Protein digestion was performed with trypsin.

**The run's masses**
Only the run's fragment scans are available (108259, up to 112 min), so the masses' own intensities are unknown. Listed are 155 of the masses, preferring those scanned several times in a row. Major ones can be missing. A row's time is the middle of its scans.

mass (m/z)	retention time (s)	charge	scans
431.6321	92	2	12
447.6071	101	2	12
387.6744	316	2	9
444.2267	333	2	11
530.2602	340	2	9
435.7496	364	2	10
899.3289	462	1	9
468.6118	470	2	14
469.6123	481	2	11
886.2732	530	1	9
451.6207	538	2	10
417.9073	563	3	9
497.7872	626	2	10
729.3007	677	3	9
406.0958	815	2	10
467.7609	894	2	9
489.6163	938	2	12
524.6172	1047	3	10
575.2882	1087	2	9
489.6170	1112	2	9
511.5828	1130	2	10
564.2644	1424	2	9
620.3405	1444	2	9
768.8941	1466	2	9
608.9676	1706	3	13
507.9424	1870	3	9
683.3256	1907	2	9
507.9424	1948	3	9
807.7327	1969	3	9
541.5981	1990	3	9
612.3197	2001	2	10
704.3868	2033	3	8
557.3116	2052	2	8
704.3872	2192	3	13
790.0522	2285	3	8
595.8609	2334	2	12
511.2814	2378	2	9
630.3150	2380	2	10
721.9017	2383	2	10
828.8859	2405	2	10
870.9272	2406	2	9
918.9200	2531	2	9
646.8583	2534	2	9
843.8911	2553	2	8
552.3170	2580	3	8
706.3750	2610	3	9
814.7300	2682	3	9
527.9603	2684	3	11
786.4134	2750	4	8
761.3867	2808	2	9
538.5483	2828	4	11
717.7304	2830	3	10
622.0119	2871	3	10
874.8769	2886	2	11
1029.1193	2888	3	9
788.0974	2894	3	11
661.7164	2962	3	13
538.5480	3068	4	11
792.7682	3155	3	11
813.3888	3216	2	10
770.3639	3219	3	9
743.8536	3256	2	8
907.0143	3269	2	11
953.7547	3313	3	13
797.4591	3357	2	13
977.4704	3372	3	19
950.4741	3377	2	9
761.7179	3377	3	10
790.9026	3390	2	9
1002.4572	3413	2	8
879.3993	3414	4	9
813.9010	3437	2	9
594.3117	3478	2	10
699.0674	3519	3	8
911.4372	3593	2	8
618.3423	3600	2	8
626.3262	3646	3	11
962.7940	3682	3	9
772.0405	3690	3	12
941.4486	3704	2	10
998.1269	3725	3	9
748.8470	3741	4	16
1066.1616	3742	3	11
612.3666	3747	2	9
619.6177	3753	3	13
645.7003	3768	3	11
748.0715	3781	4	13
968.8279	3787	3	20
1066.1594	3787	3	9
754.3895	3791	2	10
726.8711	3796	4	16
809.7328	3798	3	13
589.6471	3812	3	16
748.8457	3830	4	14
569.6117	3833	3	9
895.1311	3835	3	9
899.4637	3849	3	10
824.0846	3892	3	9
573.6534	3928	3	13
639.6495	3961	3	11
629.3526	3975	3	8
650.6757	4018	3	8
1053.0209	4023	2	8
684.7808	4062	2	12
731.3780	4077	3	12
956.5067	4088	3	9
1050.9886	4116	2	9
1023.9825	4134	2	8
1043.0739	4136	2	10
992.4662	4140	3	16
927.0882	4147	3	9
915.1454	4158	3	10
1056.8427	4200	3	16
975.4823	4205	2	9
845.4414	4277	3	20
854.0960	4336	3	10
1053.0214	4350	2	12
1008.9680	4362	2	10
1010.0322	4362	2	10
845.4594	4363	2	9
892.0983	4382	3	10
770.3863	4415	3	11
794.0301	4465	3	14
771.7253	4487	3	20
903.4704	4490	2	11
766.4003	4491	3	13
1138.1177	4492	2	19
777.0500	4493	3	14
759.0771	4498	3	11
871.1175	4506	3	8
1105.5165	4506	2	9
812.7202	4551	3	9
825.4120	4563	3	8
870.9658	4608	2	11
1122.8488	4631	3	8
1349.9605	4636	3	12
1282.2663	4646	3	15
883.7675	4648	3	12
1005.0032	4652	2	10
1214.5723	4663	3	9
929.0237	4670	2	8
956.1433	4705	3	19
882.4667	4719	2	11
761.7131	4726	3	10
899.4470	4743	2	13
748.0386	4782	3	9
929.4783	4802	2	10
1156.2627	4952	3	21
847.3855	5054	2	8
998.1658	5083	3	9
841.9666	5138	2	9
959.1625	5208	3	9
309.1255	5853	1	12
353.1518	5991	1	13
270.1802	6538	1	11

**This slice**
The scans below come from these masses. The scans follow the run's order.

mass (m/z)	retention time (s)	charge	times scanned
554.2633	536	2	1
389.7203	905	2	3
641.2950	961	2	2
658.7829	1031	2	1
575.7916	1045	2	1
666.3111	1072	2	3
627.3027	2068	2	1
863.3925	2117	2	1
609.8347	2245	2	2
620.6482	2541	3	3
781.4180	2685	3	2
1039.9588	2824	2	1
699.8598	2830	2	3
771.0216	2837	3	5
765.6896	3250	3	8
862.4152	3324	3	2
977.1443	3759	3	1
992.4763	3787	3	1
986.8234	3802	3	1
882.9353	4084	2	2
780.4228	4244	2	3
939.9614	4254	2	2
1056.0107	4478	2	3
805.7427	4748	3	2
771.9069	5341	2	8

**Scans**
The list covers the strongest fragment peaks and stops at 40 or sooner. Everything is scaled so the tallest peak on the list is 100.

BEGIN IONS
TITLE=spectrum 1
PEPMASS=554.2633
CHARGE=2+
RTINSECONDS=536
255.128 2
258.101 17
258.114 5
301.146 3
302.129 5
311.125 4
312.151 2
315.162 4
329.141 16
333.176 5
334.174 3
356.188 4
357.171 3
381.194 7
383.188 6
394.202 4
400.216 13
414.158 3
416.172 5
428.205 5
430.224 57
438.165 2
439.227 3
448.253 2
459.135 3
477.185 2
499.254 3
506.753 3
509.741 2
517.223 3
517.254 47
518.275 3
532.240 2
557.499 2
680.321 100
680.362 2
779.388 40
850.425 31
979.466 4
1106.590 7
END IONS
Peptide: AGEAVYSPEGK
Conf.: 0.99
Alternative assignments: none found
Ions assigned: 333.176 [y3+]; 430.224 [y4+]; 517.254 [y5+]; 680.321 [y6+]; 779.388 [y7+]; 850.425 [y8+]; 979.466 [y9+]; 329.141 [b4+]; 428.205 [b5+]; 315.162 [y3-H2O+]; 499.254 [y5-H2O+]; 381.194 [y7-H2O++]; 509.741 [y10-H2O++]; 301.146 [a4+]; 400.216 [a5+]; 334.174 [int. AVY]

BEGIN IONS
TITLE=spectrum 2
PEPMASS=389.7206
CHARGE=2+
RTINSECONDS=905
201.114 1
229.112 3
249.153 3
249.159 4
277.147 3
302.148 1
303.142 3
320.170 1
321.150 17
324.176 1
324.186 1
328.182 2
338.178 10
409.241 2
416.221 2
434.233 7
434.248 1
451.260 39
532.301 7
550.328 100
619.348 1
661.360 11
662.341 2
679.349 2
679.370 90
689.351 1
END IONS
Peptide: VEVLGYV
Conf.: 0.99
Alternative assignments: none found
Ions assigned: 338.178 [y3+]; 451.260 [y4+]; 550.328 [y5+]; 679.370 [y6+]; 661.360 [b6+]

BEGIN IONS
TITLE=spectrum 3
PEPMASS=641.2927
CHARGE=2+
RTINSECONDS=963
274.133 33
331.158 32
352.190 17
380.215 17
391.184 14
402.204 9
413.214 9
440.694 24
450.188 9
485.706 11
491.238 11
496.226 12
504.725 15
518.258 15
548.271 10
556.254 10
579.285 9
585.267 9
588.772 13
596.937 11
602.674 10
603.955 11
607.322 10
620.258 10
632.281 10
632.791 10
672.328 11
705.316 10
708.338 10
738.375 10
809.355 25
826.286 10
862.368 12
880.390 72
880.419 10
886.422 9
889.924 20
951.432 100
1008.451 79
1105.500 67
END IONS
Peptide: TLHPDNMAAGPAS
Conf.: 0.99
Alternative assignments: none found
Ions assigned: 274.133 [y3+]; 331.158 [y4+]; 352.190 [b3+]; 809.355 [b7+]; 880.390 [b8+]; 440.694 [b8++]; 951.432 [b9+]; 1008.451 [b10+]; 504.725 [b10++]; 1105.500 [b11+]; 588.772 [b12++]; 862.368 [b8-H2O+]; 632.281 [parent-H2O++]

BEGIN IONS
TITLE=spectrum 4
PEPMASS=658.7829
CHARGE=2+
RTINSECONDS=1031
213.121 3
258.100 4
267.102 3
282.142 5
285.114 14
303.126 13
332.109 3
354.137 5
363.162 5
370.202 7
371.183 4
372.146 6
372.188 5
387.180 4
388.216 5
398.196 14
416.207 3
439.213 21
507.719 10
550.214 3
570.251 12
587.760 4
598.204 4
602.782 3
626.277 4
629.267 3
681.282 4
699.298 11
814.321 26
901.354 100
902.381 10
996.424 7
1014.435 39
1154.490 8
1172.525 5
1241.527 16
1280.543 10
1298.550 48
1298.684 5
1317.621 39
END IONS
Peptide: GSGTISDEMYEK
Conf.: 0.99
Alternative assignments: none found
Ions assigned: 439.213 [y3+]; 570.251 [y4+]; 699.298 [y5+]; 814.321 [y6+]; 901.354 [y7+]; 1014.435 [y8+]; 507.719 [y8++]; 303.126 [b4+]; 416.207 [b5+]; 681.282 [y5-H2O+]; 996.424 [y8-H2O+]; 1154.490 [y10-H2O+]; 1241.527 [y11-H2O+]; 285.114 [b4-H2O+]; 398.196 [b5-H2O+]; 388.216 [a5+]

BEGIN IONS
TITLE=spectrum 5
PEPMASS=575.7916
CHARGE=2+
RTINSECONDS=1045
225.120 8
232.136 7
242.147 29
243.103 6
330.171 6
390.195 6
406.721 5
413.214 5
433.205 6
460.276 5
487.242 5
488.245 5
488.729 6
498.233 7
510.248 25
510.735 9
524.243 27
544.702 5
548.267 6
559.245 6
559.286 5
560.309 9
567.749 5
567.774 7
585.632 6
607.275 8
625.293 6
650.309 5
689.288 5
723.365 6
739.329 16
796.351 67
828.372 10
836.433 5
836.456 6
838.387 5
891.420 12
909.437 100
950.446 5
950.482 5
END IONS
Peptide: IQIGNTYEGR
Conf.: 0.99
Alternative assignments: none found
Ions assigned: 232.136 [y2+]; 524.243 [y4+]; 625.293 [y5+]; 739.329 [y6+]; 796.351 [y7+]; 909.437 [y8+]; 242.147 [b2+]; 607.275 [y5-H2O+]; 891.420 [y8-H2O+]; 510.248 [y9-H2O++]; 510.735 [y9-NH3++]; 225.120 [b2-NH3+]; 413.214 [int. QIGN]

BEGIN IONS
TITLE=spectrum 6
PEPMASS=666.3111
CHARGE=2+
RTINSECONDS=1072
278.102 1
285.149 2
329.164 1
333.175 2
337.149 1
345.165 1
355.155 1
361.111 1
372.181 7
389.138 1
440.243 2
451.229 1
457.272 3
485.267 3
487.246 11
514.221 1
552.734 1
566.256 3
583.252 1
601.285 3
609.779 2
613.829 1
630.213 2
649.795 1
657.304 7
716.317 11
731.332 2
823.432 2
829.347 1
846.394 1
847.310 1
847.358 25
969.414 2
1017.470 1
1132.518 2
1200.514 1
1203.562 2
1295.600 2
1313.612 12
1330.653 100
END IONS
Peptide: ISNGIMDNPGDAK
Conf.: 0.99
Alternative assignments: none found
Ions assigned: 333.175 [y3+]; 487.246 [y5+]; 601.285 [y6+]; 716.317 [y7+]; 847.358 [y8+]; 1017.470 [y10+]; 566.256 [y11++]; 609.779 [y12++]; 372.181 [b4+]; 485.267 [b5+]; 731.332 [b7+]; 829.347 [y8-H2O+]; 1200.514 [y12-H2O+]; 355.155 [b4-NH3+]; 457.272 [a5+]; 657.304 [parent-H2O++]

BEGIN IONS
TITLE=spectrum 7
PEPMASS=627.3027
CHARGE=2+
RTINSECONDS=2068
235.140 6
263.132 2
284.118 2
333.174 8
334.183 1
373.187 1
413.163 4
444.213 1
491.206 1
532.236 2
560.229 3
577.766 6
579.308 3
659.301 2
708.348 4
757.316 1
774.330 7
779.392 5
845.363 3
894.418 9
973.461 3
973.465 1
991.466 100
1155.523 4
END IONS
Peptide: VYPDAEFVDAK
Conf.: 0.99
Alternative assignments: none found
Ions assigned: 333.174 [y3+]; 579.308 [y5+]; 708.348 [y6+]; 779.392 [y7+]; 894.418 [y8+]; 991.466 [y9+]; 577.766 [y10++]; 263.132 [b2+]; 973.461 [y9-H2O+]; 235.140 [a2+]; 413.163 [int. PDAE]; 491.206 [int. EFVD]; 560.229 [int. PDAEF]; 659.301 [int. PDAEFV]

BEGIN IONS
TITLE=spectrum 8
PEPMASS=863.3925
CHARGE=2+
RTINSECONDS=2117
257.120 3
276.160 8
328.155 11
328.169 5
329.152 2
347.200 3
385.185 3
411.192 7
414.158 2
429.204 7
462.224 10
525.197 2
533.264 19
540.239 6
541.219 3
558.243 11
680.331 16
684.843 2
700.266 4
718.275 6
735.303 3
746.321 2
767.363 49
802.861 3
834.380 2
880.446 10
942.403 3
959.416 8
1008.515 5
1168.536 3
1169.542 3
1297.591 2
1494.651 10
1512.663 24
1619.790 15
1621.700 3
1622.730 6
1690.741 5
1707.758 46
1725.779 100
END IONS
Peptide: NVNTEC(cam)QLSFADATR
Conf.: 0.99
Alternative assignments: none found
Ions assigned: 276.160 [y2+]; 347.200 [y3+]; 462.224 [y4+]; 533.264 [y5+]; 680.331 [y6+]; 767.363 [y7+]; 880.446 [y8+]; 1008.515 [y9+]; 1168.536 [y10+]; 1297.591 [y11+]; 1512.663 [y13+]; 328.155 [b3+]; 429.204 [b4+]; 558.243 [b5+]; 718.275 [b6+]; 959.416 [b8+]; 1494.651 [y13-H2O+]; 411.192 [b4-H2O+]; 540.239 [b5-H2O+]; 541.219 [b5-NH3+]; 700.266 [b6-H2O+]; 942.403 [b8-NH3+]; 1725.779 [parent+]; 1169.542 [y10+ 13C]

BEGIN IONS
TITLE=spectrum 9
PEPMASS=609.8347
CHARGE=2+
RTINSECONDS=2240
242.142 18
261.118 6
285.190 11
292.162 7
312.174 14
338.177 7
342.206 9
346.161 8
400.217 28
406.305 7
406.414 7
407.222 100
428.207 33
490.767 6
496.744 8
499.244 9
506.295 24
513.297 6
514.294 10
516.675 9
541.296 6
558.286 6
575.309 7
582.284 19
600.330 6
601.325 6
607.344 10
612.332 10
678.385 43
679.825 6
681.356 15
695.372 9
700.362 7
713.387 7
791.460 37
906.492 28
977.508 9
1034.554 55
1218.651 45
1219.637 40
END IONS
Peptide: LAGADIATVPYK
Conf.: 0.99
Alternative assignments: none found
Ions assigned: 407.222 [y3+]; 506.295 [y4+]; 607.344 [y5+]; 678.385 [y6+]; 791.460 [y7+]; 906.492 [y8+]; 1034.554 [y10+]; 428.207 [b5+]; 541.296 [b6+]; 612.332 [b7+]; 713.387 [b8+]; 292.162 [y2-H2O+]; 695.372 [b8-H2O+]; 400.217 [a5+]; 513.297 [a6+]; 601.325 [parent-NH3++]

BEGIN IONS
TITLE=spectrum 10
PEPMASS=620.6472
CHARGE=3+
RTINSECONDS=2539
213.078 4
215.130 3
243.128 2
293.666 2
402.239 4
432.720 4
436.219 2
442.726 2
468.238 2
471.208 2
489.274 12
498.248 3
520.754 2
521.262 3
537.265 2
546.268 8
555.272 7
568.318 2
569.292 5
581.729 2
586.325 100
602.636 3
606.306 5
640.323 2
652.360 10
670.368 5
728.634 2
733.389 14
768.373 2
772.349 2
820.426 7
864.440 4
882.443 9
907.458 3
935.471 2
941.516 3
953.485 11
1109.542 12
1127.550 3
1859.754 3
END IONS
Peptide: ELIKGEPDASSFPSGGLR
Conf.: 0.90
Alternative assignments: none found
Ions assigned: 402.239 [y4+]; 489.274 [y5+]; 586.325 [y6+]; 293.666 [y6++]; 733.389 [y7+]; 820.426 [y8+]; 907.458 [y9+]; 243.128 [b2+]; 670.368 [b6+]; 882.443 [b8+]; 953.485 [b9+]; 520.754 [b10++]; 1127.550 [b11+]; 568.318 [y6-H2O+]; 569.292 [y6-NH3+]; 652.360 [b6-H2O+]; 864.440 [b8-H2O+]; 432.720 [b8-H2O++]; 935.471 [b9-H2O+]; 468.238 [b9-H2O++]; 1109.542 [b11-H2O+]; 555.272 [b11-H2O++]

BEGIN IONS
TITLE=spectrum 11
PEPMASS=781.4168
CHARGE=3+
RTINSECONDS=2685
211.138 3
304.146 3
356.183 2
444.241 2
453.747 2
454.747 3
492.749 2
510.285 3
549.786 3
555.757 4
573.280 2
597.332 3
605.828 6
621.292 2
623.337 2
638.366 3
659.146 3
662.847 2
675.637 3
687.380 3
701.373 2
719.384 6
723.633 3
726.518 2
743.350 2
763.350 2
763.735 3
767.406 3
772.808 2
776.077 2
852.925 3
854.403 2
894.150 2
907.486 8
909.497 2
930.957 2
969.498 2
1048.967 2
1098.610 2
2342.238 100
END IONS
Peptide: LPEGLKESDKLPEPIYTPSTK
Conf.: 0.90
Alternative assignments: none found
Ions assigned: 453.747 [y8++]; 623.337 [y11++]; 687.380 [y12++]; 852.925 [y15++]; 510.285 [b5+]; 969.498 [b9+]; 605.828 [b11++]; 767.406 [b14++]; 597.332 [b11-NH3++]; 2342.238 [parent+]

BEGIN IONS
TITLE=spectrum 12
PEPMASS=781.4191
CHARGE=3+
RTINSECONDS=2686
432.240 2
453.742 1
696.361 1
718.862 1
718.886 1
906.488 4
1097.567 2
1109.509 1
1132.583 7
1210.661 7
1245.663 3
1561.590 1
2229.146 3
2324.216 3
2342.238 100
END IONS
Peptide: LPEGLKESDKLPEPIYTPSTK
Conf.: 0.90
Alternative assignments: none found
Ions assigned: 432.240 [y4+]; 696.361 [y6+]; 906.488 [y8+]; 453.742 [y8++]; 1132.583 [y10+]; 1245.663 [y11+]; 2229.146 [y20+]; 1097.567 [b10+]; 1210.661 [b11+]; 718.886 [b13++]; 2342.238 [parent+]

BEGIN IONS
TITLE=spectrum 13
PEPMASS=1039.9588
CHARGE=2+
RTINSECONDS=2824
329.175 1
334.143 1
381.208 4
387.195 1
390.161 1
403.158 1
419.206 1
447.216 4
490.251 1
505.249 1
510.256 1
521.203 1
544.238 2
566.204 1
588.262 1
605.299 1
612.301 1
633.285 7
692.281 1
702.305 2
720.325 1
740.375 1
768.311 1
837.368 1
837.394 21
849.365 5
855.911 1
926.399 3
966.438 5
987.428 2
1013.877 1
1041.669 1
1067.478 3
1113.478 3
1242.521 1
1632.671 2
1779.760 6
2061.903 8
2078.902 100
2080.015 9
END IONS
Peptide: LDAFGESEYTEPETEYAK
Conf.: 0.99
Alternative assignments: none found
Ions assigned: 381.208 [y3+]; 510.256 [y4+]; 837.394 [y7+]; 966.438 [y8+]; 1067.478 [y9+]; 1632.671 [y14+]; 1779.760 [y15+]; 447.216 [b4+]; 633.285 [b6+]; 720.325 [b7+]; 849.365 [b8+]; 1113.478 [b10+]; 1242.521 [b11+]; 702.305 [b7-H2O+]; 2078.902 [parent+]

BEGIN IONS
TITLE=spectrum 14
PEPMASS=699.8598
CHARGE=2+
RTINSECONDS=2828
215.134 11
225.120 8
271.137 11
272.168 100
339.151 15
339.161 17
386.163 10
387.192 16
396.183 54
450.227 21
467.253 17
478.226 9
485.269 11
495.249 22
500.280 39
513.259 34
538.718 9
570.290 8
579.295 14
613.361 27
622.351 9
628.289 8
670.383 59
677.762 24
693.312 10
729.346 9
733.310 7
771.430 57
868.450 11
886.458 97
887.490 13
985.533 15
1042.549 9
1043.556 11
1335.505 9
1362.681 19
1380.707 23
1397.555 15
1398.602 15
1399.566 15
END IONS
Peptide: ELNGVDTGILDPR
Conf.: 0.99
Alternative assignments: none found
Ions assigned: 272.168 [y2+]; 387.192 [y3+]; 500.280 [y4+]; 613.361 [y5+]; 670.383 [y6+]; 771.430 [y7+]; 886.458 [y8+]; 985.533 [y9+]; 1042.549 [y10+]; 513.259 [b5+]; 628.289 [b6+]; 729.346 [b7+]; 868.450 [y8-H2O+]; 570.290 [y11-NH3++]; 225.120 [b2-H2O+]; 339.161 [b3-H2O+]; 396.183 [b4-H2O+]; 495.249 [b5-H2O+]; 215.134 [a2+]; 485.269 [a5+]; 271.137 [int. NGV]; 386.163 [int. NGVD]; 1043.556 [y10+ 13C]

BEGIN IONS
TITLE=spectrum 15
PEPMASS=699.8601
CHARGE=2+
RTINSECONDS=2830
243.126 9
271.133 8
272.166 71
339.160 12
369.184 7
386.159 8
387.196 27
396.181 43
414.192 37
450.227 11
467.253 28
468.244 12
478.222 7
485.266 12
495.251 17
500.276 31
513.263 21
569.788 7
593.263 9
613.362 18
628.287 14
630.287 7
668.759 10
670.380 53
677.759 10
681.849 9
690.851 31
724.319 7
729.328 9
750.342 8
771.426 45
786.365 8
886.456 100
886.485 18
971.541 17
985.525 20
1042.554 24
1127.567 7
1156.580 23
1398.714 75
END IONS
Same precursor as scan 14 and at about the same time. Shared peaks include scan 14's y3+, y4+, y5+, y6+, y7+, y8+, y9+ and y10+.
Peptide: ELNGVDTGILDPR
Conf.: 0.99
Alternative assignments: none found
Ions assigned: 272.166 [y2+]; 387.196 [y3+]; 500.276 [y4+]; 613.362 [y5+]; 670.380 [y6+]; 771.426 [y7+]; 886.456 [y8+]; 985.525 [y9+]; 1042.554 [y10+]; 1156.580 [y11+]; 414.192 [b4+]; 513.263 [b5+]; 628.287 [b6+]; 729.328 [b7+]; 786.365 [b8+]; 1127.567 [b11+]; 369.184 [y3-H2O+]; 569.788 [y11-H2O++]; 339.160 [b3-H2O+]; 396.181 [b4-H2O+]; 495.251 [b5-H2O+]; 485.266 [a5+]; 690.851 [parent-H2O++]; 1398.714 [parent+]

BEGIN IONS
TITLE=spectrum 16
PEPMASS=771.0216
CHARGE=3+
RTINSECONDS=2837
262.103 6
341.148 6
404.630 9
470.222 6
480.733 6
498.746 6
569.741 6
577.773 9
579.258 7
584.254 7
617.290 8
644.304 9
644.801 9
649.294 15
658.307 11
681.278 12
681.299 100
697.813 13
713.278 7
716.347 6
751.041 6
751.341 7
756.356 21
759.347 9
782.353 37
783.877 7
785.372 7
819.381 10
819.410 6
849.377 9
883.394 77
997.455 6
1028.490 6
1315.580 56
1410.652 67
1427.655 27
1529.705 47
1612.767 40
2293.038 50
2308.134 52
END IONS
Peptide: NISVHGYQEEGTITTPFDM(ox)R
Conf.: 0.90
Alternative assignments: none found
Ions assigned: 584.254 [y4+]; 681.299 [y5+]; 341.148 [y5++]; 782.353 [y6+]; 883.394 [y7+]; 498.746 [y8++]; 577.773 [y10++]; 1028.490 [b9+]; 579.258 [b10++]; 1315.580 [b12+]; 658.307 [b12++]; 1529.705 [b14+]; 697.813 [y12-H2O++]; 649.294 [b12-H2O++]; 1410.652 [b13-H2O+]; 756.356 [b14-H2O++]; 1612.767 [b15-H2O+]

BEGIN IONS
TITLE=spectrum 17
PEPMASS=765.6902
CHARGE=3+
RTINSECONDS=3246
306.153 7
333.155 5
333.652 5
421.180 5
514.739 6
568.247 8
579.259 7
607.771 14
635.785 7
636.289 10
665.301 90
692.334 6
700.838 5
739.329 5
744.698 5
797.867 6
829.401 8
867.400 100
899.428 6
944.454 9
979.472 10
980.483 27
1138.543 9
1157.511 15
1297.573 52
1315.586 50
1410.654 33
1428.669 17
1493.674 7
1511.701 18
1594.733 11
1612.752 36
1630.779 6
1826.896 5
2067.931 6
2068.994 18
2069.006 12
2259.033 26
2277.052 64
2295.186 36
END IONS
Relative to scan 16, this peptide measures about 15.99 Da lighter. Recurring here: scan 16's b10++ and b12+. Moved by the same mass, divided by the ion's charge: that scan's y4+ to 568.247, y5+ to 665.301, y5++ to 333.155, y7+ to 867.400.
Peptide: NISVHGYQEEGTITTPFDMR
Conf.: 0.99
Alternative assignments: none found
Ions assigned: 306.153 [y2+]; 421.180 [y3+]; 568.247 [y4+]; 665.301 [y5+]; 333.155 [y5++]; 867.400 [y7+]; 980.483 [y8+]; 1138.543 [y10+]; 2067.931 [y18+]; 899.428 [b8+]; 514.739 [b9++]; 1157.511 [b10+]; 579.259 [b10++]; 607.771 [b11++]; 1315.586 [b12+]; 1428.669 [b13+]; 1630.779 [b15+]; 1297.573 [b12-H2O+]; 1410.654 [b13-H2O+]; 1511.701 [b14-H2O+]; 1612.752 [b15-H2O+]

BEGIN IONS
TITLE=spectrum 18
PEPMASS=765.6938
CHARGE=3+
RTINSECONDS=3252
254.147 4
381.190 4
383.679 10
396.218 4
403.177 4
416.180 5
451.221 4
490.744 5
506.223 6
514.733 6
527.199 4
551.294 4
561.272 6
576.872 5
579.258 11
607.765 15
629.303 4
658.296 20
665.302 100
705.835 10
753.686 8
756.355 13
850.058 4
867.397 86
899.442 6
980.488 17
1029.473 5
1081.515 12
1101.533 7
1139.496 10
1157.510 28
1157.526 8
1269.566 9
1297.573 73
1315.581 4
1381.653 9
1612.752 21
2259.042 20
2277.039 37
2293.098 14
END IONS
The same precursor as scan 17 and at about the same time. Shared peaks include that scan's b9++, b10+, b10++, b11++, b12+, y5+, y7+ and y8+.
Peptide: NISVHGYQEEGTITTPFDMR
Conf.: 0.90
Alternative assignments: none found
Ions assigned: 665.302 [y5+]; 383.679 [y6++]; 867.397 [y7+]; 980.488 [y8+]; 490.744 [y8++]; 1081.515 [y9+]; 551.294 [b5+]; 899.442 [b8+]; 514.733 [b9++]; 1157.526 [b10+]; 579.258 [b10++]; 607.765 [b11++]; 1315.581 [b12+]; 658.296 [b12++]; 403.177 [y3-H2O+]; 561.272 [y10-NH3++]; 396.218 [b4-H2O+]; 506.223 [b9-NH3++]; 1139.496 [b10-H2O+]; 1297.573 [b12-H2O+]; 705.835 [b13-H2O++]; 756.355 [b14-H2O++]; 1612.752 [b15-H2O+]

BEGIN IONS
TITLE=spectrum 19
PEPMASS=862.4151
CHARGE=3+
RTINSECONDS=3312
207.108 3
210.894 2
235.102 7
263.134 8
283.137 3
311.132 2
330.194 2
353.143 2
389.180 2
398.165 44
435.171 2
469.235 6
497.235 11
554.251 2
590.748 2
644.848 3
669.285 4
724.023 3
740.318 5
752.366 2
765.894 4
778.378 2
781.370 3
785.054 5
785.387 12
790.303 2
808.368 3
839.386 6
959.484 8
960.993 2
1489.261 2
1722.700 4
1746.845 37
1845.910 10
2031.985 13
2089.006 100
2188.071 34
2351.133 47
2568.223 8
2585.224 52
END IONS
Peptide: SFYVGDAVSEEDIHAKYEDGILK
Conf.: 0.90
Alternative assignments: none found
Ions assigned: 765.894 [y13++]; 1746.845 [y15+]; 1845.910 [y16+]; 2031.985 [y18+]; 2089.006 [y19+]; 2188.071 [y20+]; 2351.133 [y21+]; 235.102 [b2+]; 398.165 [b3+]; 497.235 [b4+]; 554.251 [b5+]; 669.285 [b6+]; 740.318 [b7+]; 839.386 [b8+]; 207.108 [a2+]; 2585.224 [parent+]

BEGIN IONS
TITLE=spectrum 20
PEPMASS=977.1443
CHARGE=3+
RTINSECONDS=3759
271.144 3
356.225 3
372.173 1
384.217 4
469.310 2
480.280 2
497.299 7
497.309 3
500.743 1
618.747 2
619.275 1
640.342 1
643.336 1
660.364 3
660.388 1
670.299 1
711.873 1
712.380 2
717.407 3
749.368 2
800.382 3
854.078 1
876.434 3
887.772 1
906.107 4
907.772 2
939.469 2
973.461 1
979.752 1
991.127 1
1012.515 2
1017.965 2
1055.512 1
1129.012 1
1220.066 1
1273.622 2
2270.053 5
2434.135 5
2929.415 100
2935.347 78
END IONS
Peptide: NVGLLYC(cam)SAEANSQYQVDTVKAELEK
Conf.: 0.90
Alternative assignments: none found
Ions assigned: 717.407 [y6+]; 711.873 [y12++]; 876.434 [y15++]; 1055.512 [y19++]; 2270.053 [y20+]; 1273.622 [y22++]; 906.107 [y24+++]; 271.144 [b3+]; 384.217 [b4+]; 497.309 [b5+]; 660.364 [b6+]; 480.280 [b5-NH3+]; 643.336 [b6-NH3+]; 356.225 [a4+]; 469.310 [a5+]; 2929.415 [parent+]; 712.380 [y12++ 13C]

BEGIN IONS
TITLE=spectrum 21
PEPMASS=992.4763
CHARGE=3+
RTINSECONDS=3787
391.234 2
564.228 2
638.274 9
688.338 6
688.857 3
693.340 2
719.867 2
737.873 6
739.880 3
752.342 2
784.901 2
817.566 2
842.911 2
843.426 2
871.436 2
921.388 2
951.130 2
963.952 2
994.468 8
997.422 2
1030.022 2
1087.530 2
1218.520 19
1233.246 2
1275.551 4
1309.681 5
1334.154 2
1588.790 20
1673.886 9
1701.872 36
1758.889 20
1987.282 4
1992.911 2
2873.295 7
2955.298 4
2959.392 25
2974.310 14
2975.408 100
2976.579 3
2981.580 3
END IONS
Peptide: no confident match

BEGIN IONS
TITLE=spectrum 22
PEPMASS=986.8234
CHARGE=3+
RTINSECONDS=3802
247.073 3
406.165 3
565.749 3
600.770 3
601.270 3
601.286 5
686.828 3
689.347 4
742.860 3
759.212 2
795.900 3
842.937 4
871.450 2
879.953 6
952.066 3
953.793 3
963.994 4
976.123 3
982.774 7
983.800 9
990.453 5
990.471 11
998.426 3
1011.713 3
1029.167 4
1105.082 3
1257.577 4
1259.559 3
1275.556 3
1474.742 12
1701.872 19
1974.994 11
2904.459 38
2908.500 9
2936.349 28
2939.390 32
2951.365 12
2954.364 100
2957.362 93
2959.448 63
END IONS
Peptide: AKQQLDAGATYLDVNIGPAENDGPELMK
Conf.: 0.60
Alternative assignments: none found
Ions assigned: 600.770 [y11++]; 1257.577 [y12+]; 742.860 [y14++]; 1474.742 [b14+]; 1701.872 [b16+]; 879.953 [b17++]; 963.994 [b19++]; 842.937 [b16-NH3++]; 871.450 [b17-NH3++]; 601.270 [y11++ 13C]

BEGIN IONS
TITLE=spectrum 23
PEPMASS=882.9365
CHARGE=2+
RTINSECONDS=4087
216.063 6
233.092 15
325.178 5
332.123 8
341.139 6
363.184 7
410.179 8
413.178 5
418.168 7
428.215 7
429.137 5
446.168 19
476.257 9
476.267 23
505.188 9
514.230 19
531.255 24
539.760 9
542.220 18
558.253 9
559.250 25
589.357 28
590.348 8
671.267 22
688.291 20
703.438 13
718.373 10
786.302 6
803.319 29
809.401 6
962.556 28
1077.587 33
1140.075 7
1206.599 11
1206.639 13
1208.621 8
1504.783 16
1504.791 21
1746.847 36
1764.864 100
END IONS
Peptide: MEANLEDPYILITDK
Conf.: 0.99
Alternative assignments: none found
Ions assigned: 363.184 [y3+]; 476.267 [y4+]; 589.357 [y5+]; 962.556 [y8+]; 1077.587 [y9+]; 1206.639 [y10+]; 1504.791 [y13+]; 332.123 [b3+]; 446.168 [b4+]; 559.250 [b5+]; 688.291 [b6+]; 803.319 [b7+]; 429.137 [b4-NH3+]; 542.220 [b5-NH3+]; 671.267 [b6-NH3+]; 786.302 [b7-NH3+]; 233.092 [a2+]; 531.255 [a5+]; 1764.864 [parent+]; 428.215 [int. EANL]; 505.188 [int. EDPY]

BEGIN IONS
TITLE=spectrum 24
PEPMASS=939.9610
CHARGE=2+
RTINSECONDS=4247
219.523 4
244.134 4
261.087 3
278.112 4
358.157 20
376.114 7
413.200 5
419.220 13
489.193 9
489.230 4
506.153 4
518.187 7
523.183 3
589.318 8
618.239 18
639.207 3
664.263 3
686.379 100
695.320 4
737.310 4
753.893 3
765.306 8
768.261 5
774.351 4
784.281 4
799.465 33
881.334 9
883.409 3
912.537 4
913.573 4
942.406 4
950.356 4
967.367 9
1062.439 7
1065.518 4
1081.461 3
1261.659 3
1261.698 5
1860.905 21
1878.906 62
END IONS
Peptide: IEDMEFDSILPAVQSGK
Conf.: 0.99
Alternative assignments: none found
Ions assigned: 419.220 [y4+]; 589.318 [y6+]; 686.379 [y7+]; 799.465 [y8+]; 912.537 [y9+]; 1261.659 [y12+]; 883.409 [y16++]; 358.157 [b3+]; 489.193 [b4+]; 618.239 [b5+]; 765.306 [b6+]; 967.367 [b8+]; 1062.439 [b9-H2O+]; 737.310 [a6+]; 1878.906 [parent+]; 261.087 [int. ME]; 376.114 [int. EDM]; 523.183 [int. DMEF]

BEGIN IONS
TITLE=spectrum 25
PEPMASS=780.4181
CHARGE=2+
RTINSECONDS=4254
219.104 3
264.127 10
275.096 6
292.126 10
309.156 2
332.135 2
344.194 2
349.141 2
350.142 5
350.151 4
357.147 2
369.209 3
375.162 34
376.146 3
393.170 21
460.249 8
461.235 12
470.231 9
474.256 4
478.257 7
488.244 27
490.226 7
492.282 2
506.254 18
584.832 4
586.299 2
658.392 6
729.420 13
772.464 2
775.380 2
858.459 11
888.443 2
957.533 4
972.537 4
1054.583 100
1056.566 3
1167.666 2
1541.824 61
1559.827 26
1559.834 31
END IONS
Peptide: QYTIPVEAALEAVR
Conf.: 0.99
Alternative assignments: none found
Ions assigned: 474.256 [y4+]; 658.392 [y6+]; 729.420 [y7+]; 858.459 [y8+]; 957.533 [y9+]; 1054.583 [y10+]; 1167.666 [y11+]; 292.126 [b2+]; 393.170 [b3+]; 506.254 [b4+]; 275.096 [b2-NH3+]; 375.162 [b3-H2O+]; 376.146 [b3-NH3+]; 488.244 [b4-H2O+]; 1559.834 [parent+]

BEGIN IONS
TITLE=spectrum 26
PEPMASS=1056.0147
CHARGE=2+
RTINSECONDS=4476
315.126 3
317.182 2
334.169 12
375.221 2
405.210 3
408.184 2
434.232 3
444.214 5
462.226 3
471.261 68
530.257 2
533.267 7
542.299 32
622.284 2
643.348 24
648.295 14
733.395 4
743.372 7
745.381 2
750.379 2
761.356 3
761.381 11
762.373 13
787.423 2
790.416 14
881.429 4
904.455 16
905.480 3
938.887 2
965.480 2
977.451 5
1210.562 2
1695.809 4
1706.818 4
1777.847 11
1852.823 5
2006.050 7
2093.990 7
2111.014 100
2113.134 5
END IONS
Peptide: SFVAGADISEMVNFTAPQAR
Conf.: 0.99
Alternative assignments: none found
Ions assigned: 471.261 [y4+]; 542.299 [y5+]; 643.348 [y6+]; 790.416 [y7+]; 904.455 [y8+]; 1706.818 [y16+]; 1777.847 [y17+]; 334.169 [b3+]; 405.210 [b4+]; 462.226 [b5+]; 533.267 [b6+]; 648.295 [b7+]; 761.381 [b8+]; 977.451 [b10+]; 444.214 [b5-H2O+]; 743.372 [b8-H2O+]; 2111.014 [parent+]; 315.126 [int. AGAD]

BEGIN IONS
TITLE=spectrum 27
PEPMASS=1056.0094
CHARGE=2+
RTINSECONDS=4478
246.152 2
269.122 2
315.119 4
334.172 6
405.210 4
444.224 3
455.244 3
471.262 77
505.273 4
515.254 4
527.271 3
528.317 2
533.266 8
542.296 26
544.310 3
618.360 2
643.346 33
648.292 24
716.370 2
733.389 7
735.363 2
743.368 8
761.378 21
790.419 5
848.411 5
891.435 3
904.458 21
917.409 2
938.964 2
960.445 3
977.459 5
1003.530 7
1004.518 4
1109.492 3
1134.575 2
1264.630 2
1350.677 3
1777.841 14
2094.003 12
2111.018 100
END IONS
Same precursor as scan 26 and at about the same time. The peaks in common include scan 26's b8+, b10+, y4+, y5+, y6+, y7+, y8+ and y17+.
Peptide: SFVAGADISEMVNFTAPQAR
Conf.: 0.99
Alternative assignments: none found
Ions assigned: 246.152 [y2+]; 471.262 [y4+]; 542.296 [y5+]; 643.346 [y6+]; 790.419 [y7+]; 904.458 [y8+]; 1003.530 [y9+]; 1134.575 [y10+]; 1777.841 [y17+]; 938.964 [y18++]; 334.172 [b3+]; 405.210 [b4+]; 533.266 [b6+]; 648.292 [b7+]; 761.378 [b8+]; 848.411 [b9+]; 977.459 [b10+]; 444.224 [b5-H2O+]; 515.254 [b6-H2O+]; 743.368 [b8-H2O+]; 505.273 [a6+]; 2111.018 [parent+]

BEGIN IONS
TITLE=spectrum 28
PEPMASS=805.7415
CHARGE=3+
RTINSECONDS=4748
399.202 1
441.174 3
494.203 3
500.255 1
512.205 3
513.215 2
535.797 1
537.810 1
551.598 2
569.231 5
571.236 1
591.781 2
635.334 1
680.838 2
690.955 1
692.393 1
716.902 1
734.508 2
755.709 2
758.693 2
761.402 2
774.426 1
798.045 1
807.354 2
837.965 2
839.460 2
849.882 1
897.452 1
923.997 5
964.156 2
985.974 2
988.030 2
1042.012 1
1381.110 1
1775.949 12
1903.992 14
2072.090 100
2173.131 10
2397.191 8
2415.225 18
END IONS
Peptide: (pyro)-QMTPAGATEIMEIIGKDETIKR
Conf.: 0.90
Alternative assignments: none found
Ions assigned: 761.402 [y6+]; 716.902 [y12++]; 837.965 [y14++]; 1775.949 [y15+]; 923.997 [y16++]; 1903.992 [y17+]; 988.030 [y18++]; 2072.090 [y19+]; 2173.131 [y20+]; 441.174 [b4+]; 512.205 [b5+]; 569.231 [b6+]; 494.203 [b5-H2O+]

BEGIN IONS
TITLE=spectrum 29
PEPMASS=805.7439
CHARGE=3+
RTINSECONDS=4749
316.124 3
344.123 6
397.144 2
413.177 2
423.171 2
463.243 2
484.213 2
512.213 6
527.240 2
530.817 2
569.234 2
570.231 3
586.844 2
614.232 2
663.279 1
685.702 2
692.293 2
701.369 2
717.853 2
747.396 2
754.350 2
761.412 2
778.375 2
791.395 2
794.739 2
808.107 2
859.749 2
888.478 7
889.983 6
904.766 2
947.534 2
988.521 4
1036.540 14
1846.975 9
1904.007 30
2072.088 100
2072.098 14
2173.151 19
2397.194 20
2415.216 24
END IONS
The same precursor as scan 28 and at about the same time. The peaks in common include scan 28's b5+, b6+, y6+, y17+, y19+ and y20+.
Peptide: (pyro)-QMTPAGATEIMEIIGKDETIKR
Conf.: 0.90
Alternative assignments: none found
Ions assigned: 761.412 [y6+]; 586.844 [y10++]; 888.478 [y15++]; 1846.975 [y16+]; 1904.007 [y17+]; 2072.098 [y19+]; 1036.540 [y19++]; 2173.151 [y20+]; 344.123 [b3+]; 512.213 [b5+]; 569.234 [b6+]; 423.171 [b4-H2O+]; 316.124 [a3+]; 2415.216 [parent+]; 527.240 [int. PAGATE]

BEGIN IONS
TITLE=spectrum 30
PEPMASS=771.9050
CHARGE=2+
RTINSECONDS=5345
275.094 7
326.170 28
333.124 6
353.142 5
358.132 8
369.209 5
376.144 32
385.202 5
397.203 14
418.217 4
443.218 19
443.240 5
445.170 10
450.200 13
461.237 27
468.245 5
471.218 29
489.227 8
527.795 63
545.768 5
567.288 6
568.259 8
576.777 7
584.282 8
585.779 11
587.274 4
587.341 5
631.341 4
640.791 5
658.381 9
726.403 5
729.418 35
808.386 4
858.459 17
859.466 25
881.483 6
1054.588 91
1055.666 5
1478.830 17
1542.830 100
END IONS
Relative to scan 25, this peptide measures about 17.03 Da lighter. Shared peaks include that scan's y6+, y7+, y8+ and y10+. Moved by the same mass: scan 25's b3+ to 376.144, b4+ to 489.227.
Peptide: (pyro)-QYTIPVEAALEAVR
Conf.: 0.90
Alternative assignments: none found
Ions assigned: 587.341 [y5+]; 658.381 [y6+]; 729.418 [y7+]; 858.459 [y8+]; 1054.588 [y10+]; 527.795 [y10++]; 376.144 [b3+]; 489.227 [b4+]; 358.132 [b3-H2O+]; 471.218 [b4-H2O+]; 461.237 [a4+]; 326.170 [int. PVE]; 385.202 [int. EAAL]; 397.203 [int. PVEA]

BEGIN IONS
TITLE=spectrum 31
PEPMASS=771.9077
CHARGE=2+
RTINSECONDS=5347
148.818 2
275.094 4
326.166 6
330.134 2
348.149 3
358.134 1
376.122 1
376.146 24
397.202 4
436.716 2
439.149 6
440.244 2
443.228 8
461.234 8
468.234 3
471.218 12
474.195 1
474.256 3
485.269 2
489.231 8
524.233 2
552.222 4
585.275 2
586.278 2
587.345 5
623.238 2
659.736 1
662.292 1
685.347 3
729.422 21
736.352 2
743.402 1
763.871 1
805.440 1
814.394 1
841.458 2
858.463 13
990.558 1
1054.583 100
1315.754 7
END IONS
The same precursor as scan 30 and at about the same time. Recurring here: scan 30's b3+, b4+, y5+, y7+, y8+ and y10+.
Peptide: (pyro)-QYTIPVEAALEAVR
Conf.: 0.90
Alternative assignments: none found
Ions assigned: 474.256 [y4+]; 587.345 [y5+]; 729.422 [y7+]; 858.463 [y8+]; 1054.583 [y10+]; 376.146 [b3+]; 489.231 [b4+]; 586.278 [b5+]; 685.347 [b6+]; 814.394 [b7+]; 358.134 [b3-H2O+]; 471.218 [b4-H2O+]; 348.149 [a3+]; 461.234 [a4+]

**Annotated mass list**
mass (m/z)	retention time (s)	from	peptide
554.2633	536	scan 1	AGEAVYSPEGK
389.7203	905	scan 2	VEVLGYV
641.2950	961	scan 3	TLHPDNMAAGPAS
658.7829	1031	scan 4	GSGTISDEMYEK
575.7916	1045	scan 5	IQIGNTYEGR
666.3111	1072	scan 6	ISNGIMDNPGDAK
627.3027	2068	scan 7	VYPDAEFVDAK
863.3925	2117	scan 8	NVNTEC(cam)QLSFADATR
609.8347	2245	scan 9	LAGADIATVPYK
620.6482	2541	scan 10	ELIKGEPDASSFPSGGLR
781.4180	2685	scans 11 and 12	LPEGLKESDKLPEPIYTPSTK
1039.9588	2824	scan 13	LDAFGESEYTEPETEYAK
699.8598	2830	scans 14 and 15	ELNGVDTGILDPR
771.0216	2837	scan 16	NISVHGYQEEGTITTPFDM(ox)R
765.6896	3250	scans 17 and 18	NISVHGYQEEGTITTPFDMR
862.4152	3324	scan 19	SFYVGDAVSEEDIHAKYEDGILK
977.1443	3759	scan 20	NVGLLYC(cam)SAEANSQYQVDTVKAELEK
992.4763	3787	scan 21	no label
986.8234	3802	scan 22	AKQQLDAGATYLDVNIGPAENDGPELMK (uncertain)
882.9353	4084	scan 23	MEANLEDPYILITDK
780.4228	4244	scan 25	QYTIPVEAALEAVR
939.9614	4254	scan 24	IEDMEFDSILPAVQSGK
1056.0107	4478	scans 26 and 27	SFVAGADISEMVNFTAPQAR
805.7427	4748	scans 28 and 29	(pyro)-QMTPAGATEIMEIIGKDETIKR
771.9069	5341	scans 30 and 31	(pyro)-QYTIPVEAALEAVR